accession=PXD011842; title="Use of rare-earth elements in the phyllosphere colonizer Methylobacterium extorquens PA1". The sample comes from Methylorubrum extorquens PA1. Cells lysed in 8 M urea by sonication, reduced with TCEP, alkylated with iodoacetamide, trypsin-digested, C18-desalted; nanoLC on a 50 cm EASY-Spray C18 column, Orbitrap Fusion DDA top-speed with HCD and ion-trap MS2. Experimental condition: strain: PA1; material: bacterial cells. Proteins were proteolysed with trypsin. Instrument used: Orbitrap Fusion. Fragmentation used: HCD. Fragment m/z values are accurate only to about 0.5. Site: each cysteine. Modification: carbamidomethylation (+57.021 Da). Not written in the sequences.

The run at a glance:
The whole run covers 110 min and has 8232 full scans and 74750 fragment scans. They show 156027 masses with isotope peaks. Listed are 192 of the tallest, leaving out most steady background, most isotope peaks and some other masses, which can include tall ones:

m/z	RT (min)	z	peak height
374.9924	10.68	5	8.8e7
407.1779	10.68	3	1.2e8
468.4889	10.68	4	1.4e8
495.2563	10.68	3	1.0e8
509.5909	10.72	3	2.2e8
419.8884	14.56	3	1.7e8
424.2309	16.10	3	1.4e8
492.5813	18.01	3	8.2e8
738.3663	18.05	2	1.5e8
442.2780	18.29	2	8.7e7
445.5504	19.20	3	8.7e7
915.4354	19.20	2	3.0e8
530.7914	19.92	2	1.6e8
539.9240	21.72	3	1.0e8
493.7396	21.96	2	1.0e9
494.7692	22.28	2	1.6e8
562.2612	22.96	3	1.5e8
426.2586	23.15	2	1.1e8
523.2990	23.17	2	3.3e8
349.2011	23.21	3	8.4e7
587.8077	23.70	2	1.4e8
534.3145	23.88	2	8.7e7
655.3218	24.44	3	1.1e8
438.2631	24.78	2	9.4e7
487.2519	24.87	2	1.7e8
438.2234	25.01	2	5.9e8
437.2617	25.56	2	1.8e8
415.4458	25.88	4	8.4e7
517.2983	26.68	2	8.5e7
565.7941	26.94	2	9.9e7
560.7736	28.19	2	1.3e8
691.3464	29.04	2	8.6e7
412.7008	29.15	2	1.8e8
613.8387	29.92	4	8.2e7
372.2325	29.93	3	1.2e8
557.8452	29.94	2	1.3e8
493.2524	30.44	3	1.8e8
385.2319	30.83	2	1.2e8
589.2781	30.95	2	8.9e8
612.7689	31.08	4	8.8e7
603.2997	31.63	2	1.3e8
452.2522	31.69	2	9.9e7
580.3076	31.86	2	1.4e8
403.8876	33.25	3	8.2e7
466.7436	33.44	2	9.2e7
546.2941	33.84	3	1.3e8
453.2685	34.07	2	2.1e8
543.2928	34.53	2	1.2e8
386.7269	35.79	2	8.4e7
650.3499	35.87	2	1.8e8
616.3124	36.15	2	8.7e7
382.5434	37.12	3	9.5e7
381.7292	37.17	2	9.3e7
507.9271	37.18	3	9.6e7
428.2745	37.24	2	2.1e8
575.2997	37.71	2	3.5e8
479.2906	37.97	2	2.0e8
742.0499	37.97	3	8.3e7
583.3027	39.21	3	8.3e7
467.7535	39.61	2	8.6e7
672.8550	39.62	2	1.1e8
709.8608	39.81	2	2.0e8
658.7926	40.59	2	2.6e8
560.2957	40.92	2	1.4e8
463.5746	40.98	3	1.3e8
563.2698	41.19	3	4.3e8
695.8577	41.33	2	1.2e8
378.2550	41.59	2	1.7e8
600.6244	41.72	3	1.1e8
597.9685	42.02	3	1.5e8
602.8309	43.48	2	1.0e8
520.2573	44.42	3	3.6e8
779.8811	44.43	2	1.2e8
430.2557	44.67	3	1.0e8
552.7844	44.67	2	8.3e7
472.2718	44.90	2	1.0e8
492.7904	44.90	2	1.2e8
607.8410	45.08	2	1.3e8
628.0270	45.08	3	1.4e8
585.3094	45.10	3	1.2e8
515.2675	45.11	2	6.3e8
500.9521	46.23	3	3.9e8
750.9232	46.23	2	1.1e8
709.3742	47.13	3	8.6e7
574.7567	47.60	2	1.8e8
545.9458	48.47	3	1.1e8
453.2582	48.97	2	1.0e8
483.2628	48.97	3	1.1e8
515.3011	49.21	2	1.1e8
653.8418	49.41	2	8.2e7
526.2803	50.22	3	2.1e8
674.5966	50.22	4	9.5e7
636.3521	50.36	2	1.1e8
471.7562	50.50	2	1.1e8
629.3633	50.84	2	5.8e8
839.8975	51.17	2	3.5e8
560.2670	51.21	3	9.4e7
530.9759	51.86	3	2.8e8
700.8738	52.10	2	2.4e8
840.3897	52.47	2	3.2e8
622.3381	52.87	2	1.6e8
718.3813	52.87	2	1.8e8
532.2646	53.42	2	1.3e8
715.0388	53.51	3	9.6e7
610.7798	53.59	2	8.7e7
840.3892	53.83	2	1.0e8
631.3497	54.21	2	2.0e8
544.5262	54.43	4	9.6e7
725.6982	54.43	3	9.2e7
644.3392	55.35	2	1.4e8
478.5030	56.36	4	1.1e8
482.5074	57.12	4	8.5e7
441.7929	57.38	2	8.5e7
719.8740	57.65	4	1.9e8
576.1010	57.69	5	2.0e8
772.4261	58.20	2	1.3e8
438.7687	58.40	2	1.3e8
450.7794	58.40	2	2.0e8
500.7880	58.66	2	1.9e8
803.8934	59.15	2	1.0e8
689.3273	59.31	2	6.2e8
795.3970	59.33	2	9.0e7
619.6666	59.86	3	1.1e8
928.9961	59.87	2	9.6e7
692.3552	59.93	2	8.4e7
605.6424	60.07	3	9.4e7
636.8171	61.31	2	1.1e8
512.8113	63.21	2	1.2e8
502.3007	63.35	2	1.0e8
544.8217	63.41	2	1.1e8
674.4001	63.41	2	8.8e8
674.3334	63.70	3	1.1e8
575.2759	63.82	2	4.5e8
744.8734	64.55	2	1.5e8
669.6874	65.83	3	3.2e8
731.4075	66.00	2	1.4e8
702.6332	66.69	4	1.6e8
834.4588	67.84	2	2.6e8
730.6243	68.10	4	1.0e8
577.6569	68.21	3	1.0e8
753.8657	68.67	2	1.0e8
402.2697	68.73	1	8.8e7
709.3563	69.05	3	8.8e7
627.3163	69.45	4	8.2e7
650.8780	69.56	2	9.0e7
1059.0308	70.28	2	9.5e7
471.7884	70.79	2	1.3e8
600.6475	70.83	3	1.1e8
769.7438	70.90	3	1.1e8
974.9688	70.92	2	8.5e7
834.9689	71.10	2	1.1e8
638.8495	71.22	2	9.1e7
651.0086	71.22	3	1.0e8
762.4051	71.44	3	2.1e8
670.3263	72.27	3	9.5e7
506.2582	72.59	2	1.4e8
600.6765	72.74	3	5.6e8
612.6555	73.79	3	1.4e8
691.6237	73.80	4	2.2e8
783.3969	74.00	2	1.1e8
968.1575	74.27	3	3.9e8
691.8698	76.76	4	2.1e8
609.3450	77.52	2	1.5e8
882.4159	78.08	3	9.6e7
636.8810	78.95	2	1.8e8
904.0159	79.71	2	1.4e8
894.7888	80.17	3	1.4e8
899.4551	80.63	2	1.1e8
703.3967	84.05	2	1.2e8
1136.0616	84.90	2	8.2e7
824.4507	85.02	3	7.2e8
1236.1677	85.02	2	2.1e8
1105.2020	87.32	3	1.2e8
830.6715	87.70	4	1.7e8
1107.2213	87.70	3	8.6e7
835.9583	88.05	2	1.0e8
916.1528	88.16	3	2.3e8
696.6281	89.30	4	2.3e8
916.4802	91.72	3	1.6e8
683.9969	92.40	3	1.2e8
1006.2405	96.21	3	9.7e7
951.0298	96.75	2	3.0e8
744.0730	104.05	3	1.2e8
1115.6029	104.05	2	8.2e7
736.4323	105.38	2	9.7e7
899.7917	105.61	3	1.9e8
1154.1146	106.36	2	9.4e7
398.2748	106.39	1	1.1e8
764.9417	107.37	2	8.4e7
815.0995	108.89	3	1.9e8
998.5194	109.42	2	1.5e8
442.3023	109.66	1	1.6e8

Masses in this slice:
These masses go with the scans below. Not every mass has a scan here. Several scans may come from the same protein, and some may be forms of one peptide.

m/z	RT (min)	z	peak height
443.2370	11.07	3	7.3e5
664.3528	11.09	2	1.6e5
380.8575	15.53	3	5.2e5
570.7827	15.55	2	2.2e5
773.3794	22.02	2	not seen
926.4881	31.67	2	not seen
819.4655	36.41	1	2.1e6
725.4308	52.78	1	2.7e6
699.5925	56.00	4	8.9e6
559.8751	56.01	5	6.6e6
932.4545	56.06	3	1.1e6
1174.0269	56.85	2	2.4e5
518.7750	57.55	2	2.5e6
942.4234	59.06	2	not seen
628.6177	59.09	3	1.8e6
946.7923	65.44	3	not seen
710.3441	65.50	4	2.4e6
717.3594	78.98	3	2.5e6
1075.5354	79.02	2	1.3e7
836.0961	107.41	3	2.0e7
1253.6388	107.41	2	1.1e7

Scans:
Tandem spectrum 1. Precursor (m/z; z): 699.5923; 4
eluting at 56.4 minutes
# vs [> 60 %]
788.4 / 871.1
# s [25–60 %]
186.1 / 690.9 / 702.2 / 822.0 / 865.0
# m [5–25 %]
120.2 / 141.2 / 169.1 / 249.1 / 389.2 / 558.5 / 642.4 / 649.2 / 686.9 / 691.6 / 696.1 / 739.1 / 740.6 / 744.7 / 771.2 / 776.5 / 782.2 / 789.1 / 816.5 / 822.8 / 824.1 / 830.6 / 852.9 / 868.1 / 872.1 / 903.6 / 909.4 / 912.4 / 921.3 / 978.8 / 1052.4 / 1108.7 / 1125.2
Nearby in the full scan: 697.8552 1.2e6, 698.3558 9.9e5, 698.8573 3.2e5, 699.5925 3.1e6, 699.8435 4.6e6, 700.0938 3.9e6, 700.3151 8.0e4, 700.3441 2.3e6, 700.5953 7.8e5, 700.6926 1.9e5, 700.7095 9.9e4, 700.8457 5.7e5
Matched peaks: 558.5 = y5 | 771.2 = y14++ | 852.9 = y15++ | 921.3 = y16++ | 978.8 = y17++ | 1052.4 = y18++ | 788.4 = y20+++ | 822.0 = y21+++ | 871.1 = y22+++ | 186.1 = b2 | 169.1 = b2-NH3 | 744.7 = y19+++ or y7 | 120.2 = Imm-F
Suggested sequence: ANFTMQFDHYEEVPRGEADKVIAK
Confidence in the match: strong, 90%
From: Elongation factor G (fusA, A9W4P8, Methylorubrum extorquens)

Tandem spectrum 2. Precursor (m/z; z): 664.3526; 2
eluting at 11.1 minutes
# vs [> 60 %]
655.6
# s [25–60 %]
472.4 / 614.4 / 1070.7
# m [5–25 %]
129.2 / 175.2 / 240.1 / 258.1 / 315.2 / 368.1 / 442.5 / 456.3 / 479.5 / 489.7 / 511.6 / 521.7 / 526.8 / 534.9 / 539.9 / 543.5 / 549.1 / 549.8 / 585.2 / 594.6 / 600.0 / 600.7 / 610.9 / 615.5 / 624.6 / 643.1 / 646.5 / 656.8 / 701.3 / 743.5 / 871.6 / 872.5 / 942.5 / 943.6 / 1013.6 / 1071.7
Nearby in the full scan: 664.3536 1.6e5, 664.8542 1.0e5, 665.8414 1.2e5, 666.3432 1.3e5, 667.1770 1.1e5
Matched peaks: 175.2 = y1 | 472.4 = y4 | 543.5 = y5 | 614.4 = y6 | 743.5 = y7 | 871.6 = y8 | 942.5 = y9 | 1013.6 = y10 | 1070.7 = y11 | 600.0 = y12++ | 315.2 = b3 | 240.1 = b2-H2O | 526.8 = b11++ or y11-H2O++ | 655.6 = p-H2O++ | 615.5 = y6 isotope | 872.5 = y8 isotope | 943.6 = y9 isotope | 1071.7 = y11 isotope
Suggested sequence: EKGAAQEAAPVTR
Confidence in the match: very strong, 99%
From: SPOR domain-containing protein (TK0001_2310, A0A2N9ANN9, Methylorubrum extorquens)

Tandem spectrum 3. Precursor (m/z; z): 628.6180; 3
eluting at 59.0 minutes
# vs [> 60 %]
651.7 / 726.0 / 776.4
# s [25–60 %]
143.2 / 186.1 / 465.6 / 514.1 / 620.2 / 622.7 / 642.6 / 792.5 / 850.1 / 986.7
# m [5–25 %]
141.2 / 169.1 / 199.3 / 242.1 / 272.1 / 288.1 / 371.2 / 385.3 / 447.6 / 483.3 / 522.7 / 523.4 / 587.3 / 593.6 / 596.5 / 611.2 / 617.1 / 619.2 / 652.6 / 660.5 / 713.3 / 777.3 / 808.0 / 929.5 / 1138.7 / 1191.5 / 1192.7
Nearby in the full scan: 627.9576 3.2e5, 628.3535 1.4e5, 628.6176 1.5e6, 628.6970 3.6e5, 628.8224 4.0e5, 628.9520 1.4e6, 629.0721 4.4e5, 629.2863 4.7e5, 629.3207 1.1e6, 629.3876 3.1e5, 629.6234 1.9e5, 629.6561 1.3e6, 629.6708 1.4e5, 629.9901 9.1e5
Relative to scan 1, the neutral mass is about 911.51 Da lighter. Recurring here: that scan's b2. Shifted by that mass, divided by the ion's charge: that scan's y16++ to 465.6 (y7++ here), y17++ to 522.7 (y8++ here), y18++ to 596.5 (y9++ here).
Matched peaks: 272.1 = y2 | 371.2 = y3 | 792.5 = y6 | 929.5 = y7 | 465.6 = y7++ | 522.7 = y8++ | 1191.5 = y9 | 596.5 = y9++ | 660.5 = y10++ | 726.0 = y11++ | 776.4 = y12++ | 850.1 = y13++ | 186.1 = b2 | 483.3 = y4-NH3 | 611.2 = y5-H2O | 587.3 = y9-H2O++ | 169.1 = b2-NH3 | 622.7 = p-H2O+++
Suggested sequence: ANFTMQFDHYEEVPR
Confidence in the match: very strong, 99%
From: Elongation factor G (fusA, A9W4P8, Methylorubrum extorquens)

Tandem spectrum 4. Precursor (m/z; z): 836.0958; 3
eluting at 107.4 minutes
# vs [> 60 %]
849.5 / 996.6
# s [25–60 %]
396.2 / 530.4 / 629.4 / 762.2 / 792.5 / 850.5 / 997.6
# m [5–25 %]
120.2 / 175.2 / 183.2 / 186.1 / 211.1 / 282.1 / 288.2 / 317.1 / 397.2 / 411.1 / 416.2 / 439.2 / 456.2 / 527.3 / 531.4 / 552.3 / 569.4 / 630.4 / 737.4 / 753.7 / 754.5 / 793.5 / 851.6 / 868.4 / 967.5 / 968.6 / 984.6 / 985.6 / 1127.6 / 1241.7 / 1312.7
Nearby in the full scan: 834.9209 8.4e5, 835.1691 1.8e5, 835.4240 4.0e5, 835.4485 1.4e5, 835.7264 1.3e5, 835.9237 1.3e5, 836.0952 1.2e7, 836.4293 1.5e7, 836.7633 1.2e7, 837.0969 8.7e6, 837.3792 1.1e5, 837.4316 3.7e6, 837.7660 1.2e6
Matched peaks: 175.2 = y1 | 288.2 = y2 | 416.2 = y3 | 530.4 = y4 | 629.4 = y5 | 792.5 = y6 | 849.5 = y7 | 996.6 = y8 | 1127.6 = y9 | 1241.7 = y10 | 1312.7 = y11 | 762.2 = y13++ | 456.2 = b5 | 569.4 = b6 | 984.6 = b10 | 439.2 = b5-NH3 | 552.3 = b6-NH3 | 737.4 = b8-NH3 | 967.5 = b10-NH3 | 120.2 = Imm-F | 531.4 = y4 isotope | 630.4 = y5 isotope | 793.5 = y6 isotope | 850.5 = y7 isotope | 968.6 = b10-NH3 isotope | 985.6 = b10 isotope | 997.6 = y8 isotope
Suggested sequence: GNANVINAMVPLANMFGYVNQLR
Confidence in the match: very strong, 99%
From: Elongation factor G (fusA, A9W4P8, Methylorubrum extorquens)

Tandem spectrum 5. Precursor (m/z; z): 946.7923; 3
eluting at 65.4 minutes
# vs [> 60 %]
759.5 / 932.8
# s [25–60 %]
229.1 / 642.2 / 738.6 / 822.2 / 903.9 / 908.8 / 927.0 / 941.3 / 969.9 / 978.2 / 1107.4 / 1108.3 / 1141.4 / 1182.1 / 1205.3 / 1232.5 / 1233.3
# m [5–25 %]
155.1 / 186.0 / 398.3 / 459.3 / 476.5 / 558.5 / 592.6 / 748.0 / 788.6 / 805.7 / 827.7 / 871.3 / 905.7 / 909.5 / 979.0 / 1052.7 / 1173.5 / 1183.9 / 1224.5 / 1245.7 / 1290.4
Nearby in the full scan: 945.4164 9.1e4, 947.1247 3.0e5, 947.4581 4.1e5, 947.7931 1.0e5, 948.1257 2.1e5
Matched peaks: 558.5 = y5 | 1183.9 = y11 | 592.6 = y11++ | 642.2 = y12++ | 1232.5 = y21++ | 822.2 = y21+++ | 229.1 = b2 | 1141.4 = b19++ | 1205.3 = b20++ | 459.3 = b4-H2O | 1245.7 = b21-H2O++
Suggested sequence: [Carbamyl]-ANFTMQFDHYEEVPRGEADKVIAK
Confidence in the match: very weak, 25%
From: Elongation factor G (fusA, A9W4P8, Methylorubrum extorquens), if the peptide is right

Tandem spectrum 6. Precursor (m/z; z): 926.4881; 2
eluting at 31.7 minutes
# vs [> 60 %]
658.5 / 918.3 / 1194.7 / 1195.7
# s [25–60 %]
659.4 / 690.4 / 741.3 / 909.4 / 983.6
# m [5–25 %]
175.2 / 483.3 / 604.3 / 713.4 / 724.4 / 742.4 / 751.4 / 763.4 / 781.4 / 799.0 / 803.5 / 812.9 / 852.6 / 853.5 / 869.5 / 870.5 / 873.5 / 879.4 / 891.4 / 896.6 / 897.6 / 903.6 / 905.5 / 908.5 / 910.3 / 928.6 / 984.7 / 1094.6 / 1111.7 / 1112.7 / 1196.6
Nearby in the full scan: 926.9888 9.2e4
Matched peaks: 175.2 = y1 | 658.5 = y6 | 983.6 = y9 | 1111.7 = y10 | 763.4 = y13++ | 483.3 = b4 | 741.3 = b6 | 869.5 = b7 | 1194.7 = b10 | 1094.6 = y10-NH3 | 724.4 = b6-NH3 | 852.6 = b7-NH3 | 713.4 = a6 | 659.4 = y6 isotope | 870.5 = b7 isotope | 984.7 = y9 isotope
Suggested sequence: IVNREEQPLDVNQAAR
Confidence in the match: strong, 90%
From: SPOR domain-containing protein (TK0001_2310, A0A2N9ANN9, Methylorubrum extorquens)

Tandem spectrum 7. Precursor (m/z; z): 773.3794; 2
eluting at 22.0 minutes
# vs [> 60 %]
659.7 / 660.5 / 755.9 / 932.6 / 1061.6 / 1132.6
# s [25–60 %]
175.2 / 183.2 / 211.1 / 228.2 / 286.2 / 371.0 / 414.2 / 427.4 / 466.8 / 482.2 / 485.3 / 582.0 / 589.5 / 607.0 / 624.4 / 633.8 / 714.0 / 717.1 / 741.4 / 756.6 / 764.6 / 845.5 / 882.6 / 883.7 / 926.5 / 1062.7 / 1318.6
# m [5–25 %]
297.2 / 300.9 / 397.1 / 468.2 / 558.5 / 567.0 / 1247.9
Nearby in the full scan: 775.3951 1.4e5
Matched peaks: 175.2 = y1 | 845.5 = y7 | 932.6 = y8 | 466.8 = y8++ | 1061.6 = y9 | 1132.6 = y10 | 567.0 = y10++ | 624.4 = y11++ | 1318.6 = y12 | 717.1 = y13++ | 228.2 = b2 | 414.2 = b4 | 485.3 = b5 | 286.2 = y2-H2O | 211.1 = b2-NH3 | 397.1 = b4-NH3 | 468.2 = b5-NH3 | 741.4 = b8-NH3 | 764.6 = p-H2O++ | 1062.7 = y9 isotope
Suggested sequence: LNADAESGENKLER
Confidence in the match: very strong, 99%
From: Amino acid transporter (BK022_16425, A0A1S1P7C6, Methylorubrum extorquens)

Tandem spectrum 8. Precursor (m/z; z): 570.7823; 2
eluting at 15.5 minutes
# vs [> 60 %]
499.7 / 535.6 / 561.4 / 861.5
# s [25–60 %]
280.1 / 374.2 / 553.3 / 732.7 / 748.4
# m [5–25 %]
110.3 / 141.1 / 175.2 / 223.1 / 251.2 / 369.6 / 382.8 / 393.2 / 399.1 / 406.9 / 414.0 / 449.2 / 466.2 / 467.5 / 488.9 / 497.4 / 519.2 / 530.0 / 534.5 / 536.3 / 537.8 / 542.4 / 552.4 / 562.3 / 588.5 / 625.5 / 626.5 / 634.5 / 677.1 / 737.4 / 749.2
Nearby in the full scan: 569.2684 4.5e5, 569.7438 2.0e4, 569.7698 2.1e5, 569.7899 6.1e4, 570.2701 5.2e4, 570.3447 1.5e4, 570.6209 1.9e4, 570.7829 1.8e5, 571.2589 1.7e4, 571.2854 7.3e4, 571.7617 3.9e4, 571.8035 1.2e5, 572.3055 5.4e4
Matched peaks: 175.2 = y1 | 374.2 = y3 | 748.4 = y6 | 861.5 = y7 | 499.7 = y8++ | 535.6 = y9++ | 280.1 = b3 | 393.2 = b4 | 553.3 = b5 | 561.4 = p-H2O++ | 749.2 = y6 isotope
Suggested sequence: AAHLCVDAQR
Confidence in the match: very strong, 99%
From: Cysteine hydrolase (KEC54_07940, A0AAX3WM43, Methylorubrum extorquens)

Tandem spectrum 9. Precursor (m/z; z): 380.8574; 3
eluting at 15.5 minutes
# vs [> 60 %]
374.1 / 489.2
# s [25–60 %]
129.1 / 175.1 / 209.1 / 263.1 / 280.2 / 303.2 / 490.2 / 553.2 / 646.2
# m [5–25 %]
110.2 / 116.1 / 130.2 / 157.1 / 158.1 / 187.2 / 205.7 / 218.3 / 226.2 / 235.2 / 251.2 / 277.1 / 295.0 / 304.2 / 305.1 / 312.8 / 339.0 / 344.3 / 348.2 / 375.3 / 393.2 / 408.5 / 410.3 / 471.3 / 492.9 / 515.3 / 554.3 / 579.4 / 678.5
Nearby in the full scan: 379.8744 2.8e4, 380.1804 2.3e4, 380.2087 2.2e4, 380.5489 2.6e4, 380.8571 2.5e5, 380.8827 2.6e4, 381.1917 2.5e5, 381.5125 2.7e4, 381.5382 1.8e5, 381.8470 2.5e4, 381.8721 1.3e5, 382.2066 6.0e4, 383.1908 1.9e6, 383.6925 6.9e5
The same neutral mass as scan 8, at another charge and at about the same time. Recurring here: that scan's b3, b4, b5, y1 and y3.
Matched peaks: 175.1 = y1 | 303.2 = y2 | 374.1 = y3 | 489.2 = y4 | 280.2 = b3 | 393.2 = b4 | 553.2 = b5 | 277.1 = b5++ | 375.3 = y3 isotope | 490.2 = y4 isotope
Suggested sequence: AAHLCVDAQR
Confidence in the match: very strong, 99%
From: Cysteine hydrolase (KEC54_07940, A0AAX3WM43, Methylorubrum extorquens)

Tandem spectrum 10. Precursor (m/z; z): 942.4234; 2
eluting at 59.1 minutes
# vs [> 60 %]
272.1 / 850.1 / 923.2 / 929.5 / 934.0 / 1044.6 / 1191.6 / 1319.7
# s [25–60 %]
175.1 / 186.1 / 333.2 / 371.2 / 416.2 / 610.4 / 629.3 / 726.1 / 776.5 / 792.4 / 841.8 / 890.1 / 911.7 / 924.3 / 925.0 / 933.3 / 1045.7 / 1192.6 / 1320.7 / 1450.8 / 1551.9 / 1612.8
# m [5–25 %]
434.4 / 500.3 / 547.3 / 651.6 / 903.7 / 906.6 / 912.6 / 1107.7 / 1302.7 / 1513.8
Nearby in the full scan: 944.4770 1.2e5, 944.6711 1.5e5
The same neutral mass as scan 3, in a different charge state and at about the same time. Recurring here: that scan's y2, y3, y6, y7, y9, y11++, y12++ and y13++.
Matched peaks: 175.1 = y1 | 272.1 = y2 | 371.2 = y3 | 500.3 = y4 | 629.3 = y5 | 792.4 = y6 | 929.5 = y7 | 1044.6 = y8 | 1191.6 = y9 | 1319.7 = y10 | 1450.8 = y11 | 726.1 = y11++ | 776.5 = y12++ | 850.1 = y13++ | 186.1 = b2 | 333.2 = b3 | 434.4 = b4 | 1513.8 = b12 | 1612.8 = b13 | 1302.7 = y10-NH3 | 416.2 = b4-H2O | 547.3 = b5-H2O | 933.3 = p-H2O++ | 1045.7 = y8 isotope | 1192.6 = y9 isotope | 1320.7 = y10 isotope
Suggested sequence: ANFTMQFDHYEEVPR
Confidence in the match: very strong, 99%
From: Elongation factor G (fusA, A9W4P8, Methylorubrum extorquens)

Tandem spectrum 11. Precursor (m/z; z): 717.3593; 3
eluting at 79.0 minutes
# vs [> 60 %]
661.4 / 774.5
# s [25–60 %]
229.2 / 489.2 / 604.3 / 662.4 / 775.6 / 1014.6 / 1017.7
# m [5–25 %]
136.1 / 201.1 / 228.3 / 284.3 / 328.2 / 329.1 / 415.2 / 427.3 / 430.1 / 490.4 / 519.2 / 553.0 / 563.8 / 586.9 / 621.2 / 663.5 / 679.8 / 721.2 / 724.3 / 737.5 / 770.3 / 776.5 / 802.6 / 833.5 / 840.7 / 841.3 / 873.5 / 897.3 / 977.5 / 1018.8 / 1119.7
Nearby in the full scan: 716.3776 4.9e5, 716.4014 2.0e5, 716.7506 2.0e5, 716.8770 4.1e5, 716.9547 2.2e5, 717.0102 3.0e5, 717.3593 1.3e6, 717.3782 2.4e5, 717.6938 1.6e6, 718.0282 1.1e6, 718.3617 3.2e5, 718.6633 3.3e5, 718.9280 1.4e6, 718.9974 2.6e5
Matched peaks: 489.2 = y4 | 604.3 = y5 | 661.4 = y6 | 774.5 = y7 | 873.5 = y8 | 1017.7 = y10 | 770.3 = y14++ | 229.2 = b2 | 328.2 = b3 | 427.3 = b4 | 1014.6 = b9-H2O | 586.9 = b11-H2O++ | 679.8 = b13-H2O++ | 201.1 = a2 | 136.1 = Imm-Y | 490.4 = y4 isotope | 662.4 = y6 isotope | 775.6 = y7 isotope | 1018.8 = y10 isotope
Suggested sequence: VEVVSPEEYTGSVIGDLNSR
Confidence in the match: very strong, 99%
From: Elongation factor G (fusA, A9W4P8, Methylorubrum extorquens)

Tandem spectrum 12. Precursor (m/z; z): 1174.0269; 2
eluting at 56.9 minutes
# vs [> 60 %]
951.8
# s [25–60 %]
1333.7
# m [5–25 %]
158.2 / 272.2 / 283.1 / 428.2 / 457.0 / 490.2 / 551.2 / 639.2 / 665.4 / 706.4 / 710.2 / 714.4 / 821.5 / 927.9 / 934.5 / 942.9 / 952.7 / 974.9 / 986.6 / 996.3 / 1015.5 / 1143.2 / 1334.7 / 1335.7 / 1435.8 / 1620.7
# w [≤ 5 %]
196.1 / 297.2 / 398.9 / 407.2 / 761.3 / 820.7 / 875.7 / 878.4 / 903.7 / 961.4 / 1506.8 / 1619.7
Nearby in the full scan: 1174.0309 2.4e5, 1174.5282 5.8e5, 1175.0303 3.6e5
Matched peaks: 272.2 = y2 | 706.4 = y6 | 821.5 = y7 | 1333.7 = y13 | 1619.7 = y17 | 951.8 = y20++ | 158.2 = y1-NH3 | 428.2 = b5-H2O | 710.2 = b8-H2O | 996.3 = b12-H2O | 986.6 = a12 | 942.9 = y20-H2O++ or y20-NH3++ | 1334.7 = y13 isotope | 1620.7 = y17 isotope
Suggested sequence: SDGGEPGQGGATPGGTLSDTFGEPR
Confidence in the match: strong, 90%
From: SPOR domain-containing protein (TK0001_2310, A0A2N9ANN9, Methylorubrum extorquens)

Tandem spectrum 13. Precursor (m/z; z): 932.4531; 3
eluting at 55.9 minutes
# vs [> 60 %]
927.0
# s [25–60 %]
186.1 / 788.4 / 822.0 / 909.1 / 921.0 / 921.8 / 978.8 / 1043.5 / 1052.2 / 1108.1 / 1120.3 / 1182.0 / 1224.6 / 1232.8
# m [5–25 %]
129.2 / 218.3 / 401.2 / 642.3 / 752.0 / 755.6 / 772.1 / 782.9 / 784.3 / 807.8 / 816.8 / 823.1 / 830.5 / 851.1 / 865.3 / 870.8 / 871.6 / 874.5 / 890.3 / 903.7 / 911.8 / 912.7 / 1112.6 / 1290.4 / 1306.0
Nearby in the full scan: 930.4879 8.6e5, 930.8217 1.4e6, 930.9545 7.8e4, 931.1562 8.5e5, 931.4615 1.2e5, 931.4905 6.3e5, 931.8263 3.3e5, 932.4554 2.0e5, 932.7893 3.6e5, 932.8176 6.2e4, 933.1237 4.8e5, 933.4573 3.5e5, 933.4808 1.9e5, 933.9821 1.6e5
Same neutral mass as scan 1, at another charge and at about the same time. Recurring here: that scan's b2, y16++, y17++, y18++, y20+++, y21+++ and y22+++.
Matched peaks: 218.3 = y2 | 642.3 = y12++ | 921.0 = y16++ | 978.8 = y17++ | 1052.2 = y18++ | 1182.0 = y20++ | 788.4 = y20+++ | 822.0 = y21+++ | 1306.0 = y22++ | 870.8 = y22+++ | 909.1 = y23+++ | 186.1 = b2 | 129.2 = y1-H2O
Suggested sequence: ANFTMQFDHYEEVPRGEADKVIAK
Confidence in the match: strong, 90%
From: Elongation factor G (fusA, A9W4P8, Methylorubrum extorquens)

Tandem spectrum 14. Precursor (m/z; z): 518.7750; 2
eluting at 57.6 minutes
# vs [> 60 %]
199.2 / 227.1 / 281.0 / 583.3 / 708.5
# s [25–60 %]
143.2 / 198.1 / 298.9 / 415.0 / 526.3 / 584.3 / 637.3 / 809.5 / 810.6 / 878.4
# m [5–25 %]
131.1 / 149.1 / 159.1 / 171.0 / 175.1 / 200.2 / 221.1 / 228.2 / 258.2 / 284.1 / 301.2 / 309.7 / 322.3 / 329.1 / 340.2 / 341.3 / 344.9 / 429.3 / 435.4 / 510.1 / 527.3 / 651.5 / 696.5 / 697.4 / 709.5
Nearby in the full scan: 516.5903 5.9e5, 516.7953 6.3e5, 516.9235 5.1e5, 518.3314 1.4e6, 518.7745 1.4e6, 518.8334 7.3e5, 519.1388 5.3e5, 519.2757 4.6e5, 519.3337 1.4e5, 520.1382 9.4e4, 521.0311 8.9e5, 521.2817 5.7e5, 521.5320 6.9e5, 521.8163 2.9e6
Matched peaks: 175.1 = y1 | 322.3 = y2 | 435.4 = y3 | 637.3 = y5 | 708.5 = y6 | 878.4 = y8 | 159.1 = b2 | 329.1 = b4 | 198.1 = b3-H2O | 131.1 = a2 | 301.2 = a4 | 510.1 = p-H2O++ | 709.5 = y6 isotope
Suggested sequence: ASGLASDLFR
Confidence in the match: very strong, 99%
From: Amino acid transporter (BK022_16425, A0A1S1P7C6, Methylorubrum extorquens)

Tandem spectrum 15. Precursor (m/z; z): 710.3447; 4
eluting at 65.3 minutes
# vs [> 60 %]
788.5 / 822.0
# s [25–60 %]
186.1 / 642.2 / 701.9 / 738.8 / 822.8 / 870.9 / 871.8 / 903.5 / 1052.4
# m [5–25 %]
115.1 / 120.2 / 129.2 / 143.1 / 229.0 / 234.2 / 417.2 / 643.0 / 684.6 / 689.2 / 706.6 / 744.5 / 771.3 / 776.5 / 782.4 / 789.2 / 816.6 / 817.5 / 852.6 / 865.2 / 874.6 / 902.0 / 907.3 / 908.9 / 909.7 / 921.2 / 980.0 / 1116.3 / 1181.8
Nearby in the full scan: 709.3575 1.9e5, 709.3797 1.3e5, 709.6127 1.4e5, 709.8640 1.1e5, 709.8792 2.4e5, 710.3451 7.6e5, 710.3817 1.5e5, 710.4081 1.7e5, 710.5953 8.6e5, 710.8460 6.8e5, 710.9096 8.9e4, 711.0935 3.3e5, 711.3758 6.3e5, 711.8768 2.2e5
Relative to scan 1, this peptide measures about 43.01 Da heavier. Recurring here: scan 1's y14++, y15++, y16++, y18++, y20+++, y21+++ and y22+++. Moved by the same mass: scan 1's b2 to 229.0.
Matched peaks: 744.5 = y7 | 642.2 = y12++ | 706.6 = y13++ | 771.3 = y14++ | 852.6 = y15++ | 921.2 = y16++ | 1052.4 = y18++ | 701.9 = y18+++ | 1116.3 = y19++ | 1181.8 = y20++ | 788.5 = y20+++ | 822.0 = y21+++ | 870.9 = y22+++ | 908.9 = y23+++ | 115.1 = b1 | 229.0 = b2 | 874.6 = b22+++ | 129.2 = y1-H2O | 120.2 = Imm-F
Suggested sequence: [Carbamyl]-ANFTMQFDHYEEVPRGEADKVIAK
Confidence in the match: weak, 55%
From: Elongation factor G (fusA, A9W4P8, Methylorubrum extorquens), if the peptide is right

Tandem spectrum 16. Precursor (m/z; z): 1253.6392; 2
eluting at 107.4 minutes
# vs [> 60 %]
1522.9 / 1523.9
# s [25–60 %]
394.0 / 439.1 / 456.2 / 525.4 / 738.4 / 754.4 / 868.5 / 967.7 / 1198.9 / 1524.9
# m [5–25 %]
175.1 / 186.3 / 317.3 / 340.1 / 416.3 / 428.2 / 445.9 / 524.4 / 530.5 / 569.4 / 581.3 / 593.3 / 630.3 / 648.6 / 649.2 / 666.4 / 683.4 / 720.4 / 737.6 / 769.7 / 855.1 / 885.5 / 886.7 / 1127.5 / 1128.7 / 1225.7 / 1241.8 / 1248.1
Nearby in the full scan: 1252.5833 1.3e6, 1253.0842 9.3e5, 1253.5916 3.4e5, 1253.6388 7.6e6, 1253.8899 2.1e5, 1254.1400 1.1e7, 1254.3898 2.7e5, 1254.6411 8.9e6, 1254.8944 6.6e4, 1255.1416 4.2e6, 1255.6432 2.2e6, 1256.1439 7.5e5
The same neutral mass as scan 4, at another charge and at about the same time. Shared peaks include scan 4's b5, b6, y1, y3, y4, y9 and y10.
Matched peaks: 175.1 = y1 | 416.3 = y3 | 530.5 = y4 | 1127.5 = y9 | 1241.8 = y10 | 1522.9 = y13 | 456.2 = b5 | 569.4 = b6 | 683.4 = b7 | 754.4 = b8 | 885.5 = b9 | 340.1 = b4-NH3 | 439.1 = b5-NH3 | 666.4 = b7-NH3 | 737.6 = b8-NH3 | 868.5 = b9-NH3 | 967.7 = b10-NH3 | 428.2 = a5 | 1523.9 = y13 isotope
Suggested sequence: GNANVINAMVPLANMFGYVNQLR
Confidence in the match: very strong, 99%
From: Elongation factor G (fusA, A9W4P8, Methylorubrum extorquens)

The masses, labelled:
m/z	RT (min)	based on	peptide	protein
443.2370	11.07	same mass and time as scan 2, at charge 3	EKGAAQEAAPVTR	SPOR domain-containing protein (A0A2N9ANN9)
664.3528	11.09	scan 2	EKGAAQEAAPVTR	SPOR domain-containing protein (A0A2N9ANN9)
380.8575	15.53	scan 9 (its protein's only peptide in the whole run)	AAHLCVDAQR	Cysteine hydrolase (A0AAX3WM43) (rests on one peptide)
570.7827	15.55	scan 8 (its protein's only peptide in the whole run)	AAHLCVDAQR	Cysteine hydrolase (A0AAX3WM43) (rests on one peptide)
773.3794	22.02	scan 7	LNADAESGENKLER	Amino acid transporter (A0A1S1P7C6)
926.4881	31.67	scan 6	IVNREEQPLDVNQAAR	SPOR domain-containing protein (A0A2N9ANN9)
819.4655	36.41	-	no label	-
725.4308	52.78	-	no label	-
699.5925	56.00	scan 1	ANFTMQFDHYEEVPRGEADKVIAK	fusA
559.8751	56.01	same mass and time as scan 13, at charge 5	ANFTMQFDHYEEVPRGEADKVIAK	fusA
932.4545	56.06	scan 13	ANFTMQFDHYEEVPRGEADKVIAK	fusA
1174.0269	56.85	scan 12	SDGGEPGQGGATPGGTLSDTFGEPR	SPOR domain-containing protein (A0A2N9ANN9)
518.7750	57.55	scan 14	ASGLASDLFR	Amino acid transporter (A0A1S1P7C6)
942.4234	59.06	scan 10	ANFTMQFDHYEEVPR	fusA
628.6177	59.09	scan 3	ANFTMQFDHYEEVPR	fusA
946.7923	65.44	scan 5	[Carbamyl]-ANFTMQFDHYEEVPRGEADKVIAK (only a guess)	fusA, if the peptide is right
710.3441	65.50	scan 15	[Carbamyl]-ANFTMQFDHYEEVPRGEADKVIAK (uncertain)	fusA, if the peptide is right
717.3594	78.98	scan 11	VEVVSPEEYTGSVIGDLNSR	fusA
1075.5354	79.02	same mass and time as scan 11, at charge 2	VEVVSPEEYTGSVIGDLNSR	fusA
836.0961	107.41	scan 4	GNANVINAMVPLANMFGYVNQLR	fusA
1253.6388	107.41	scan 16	GNANVINAMVPLANMFGYVNQLR	fusA

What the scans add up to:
- Scans 1, 3, 4, 10, 11, 13 and 16: 4 peptides of Elongation factor G (fusA, A9W4P8, Methylorubrum extorquens). These scans cover residues 607-626, 637-659 and 666-689 of its 691 residues. Scans 5 and 15 may belong here too.
- Scans 2, 6 and 12: 3 peptides of SPOR domain-containing protein (TK0001_2310, A0A2N9ANN9, Methylorubrum extorquens). These scans cover residues 66-78, 235-250 and 256-280 of its 472 residues.
- Scans 7 and 14: 2 peptides of Amino acid transporter (BK022_16425, A0A1S1P7C6, Methylorubrum extorquens). These scans cover residues 2-11 and 18-31 of its 496 residues.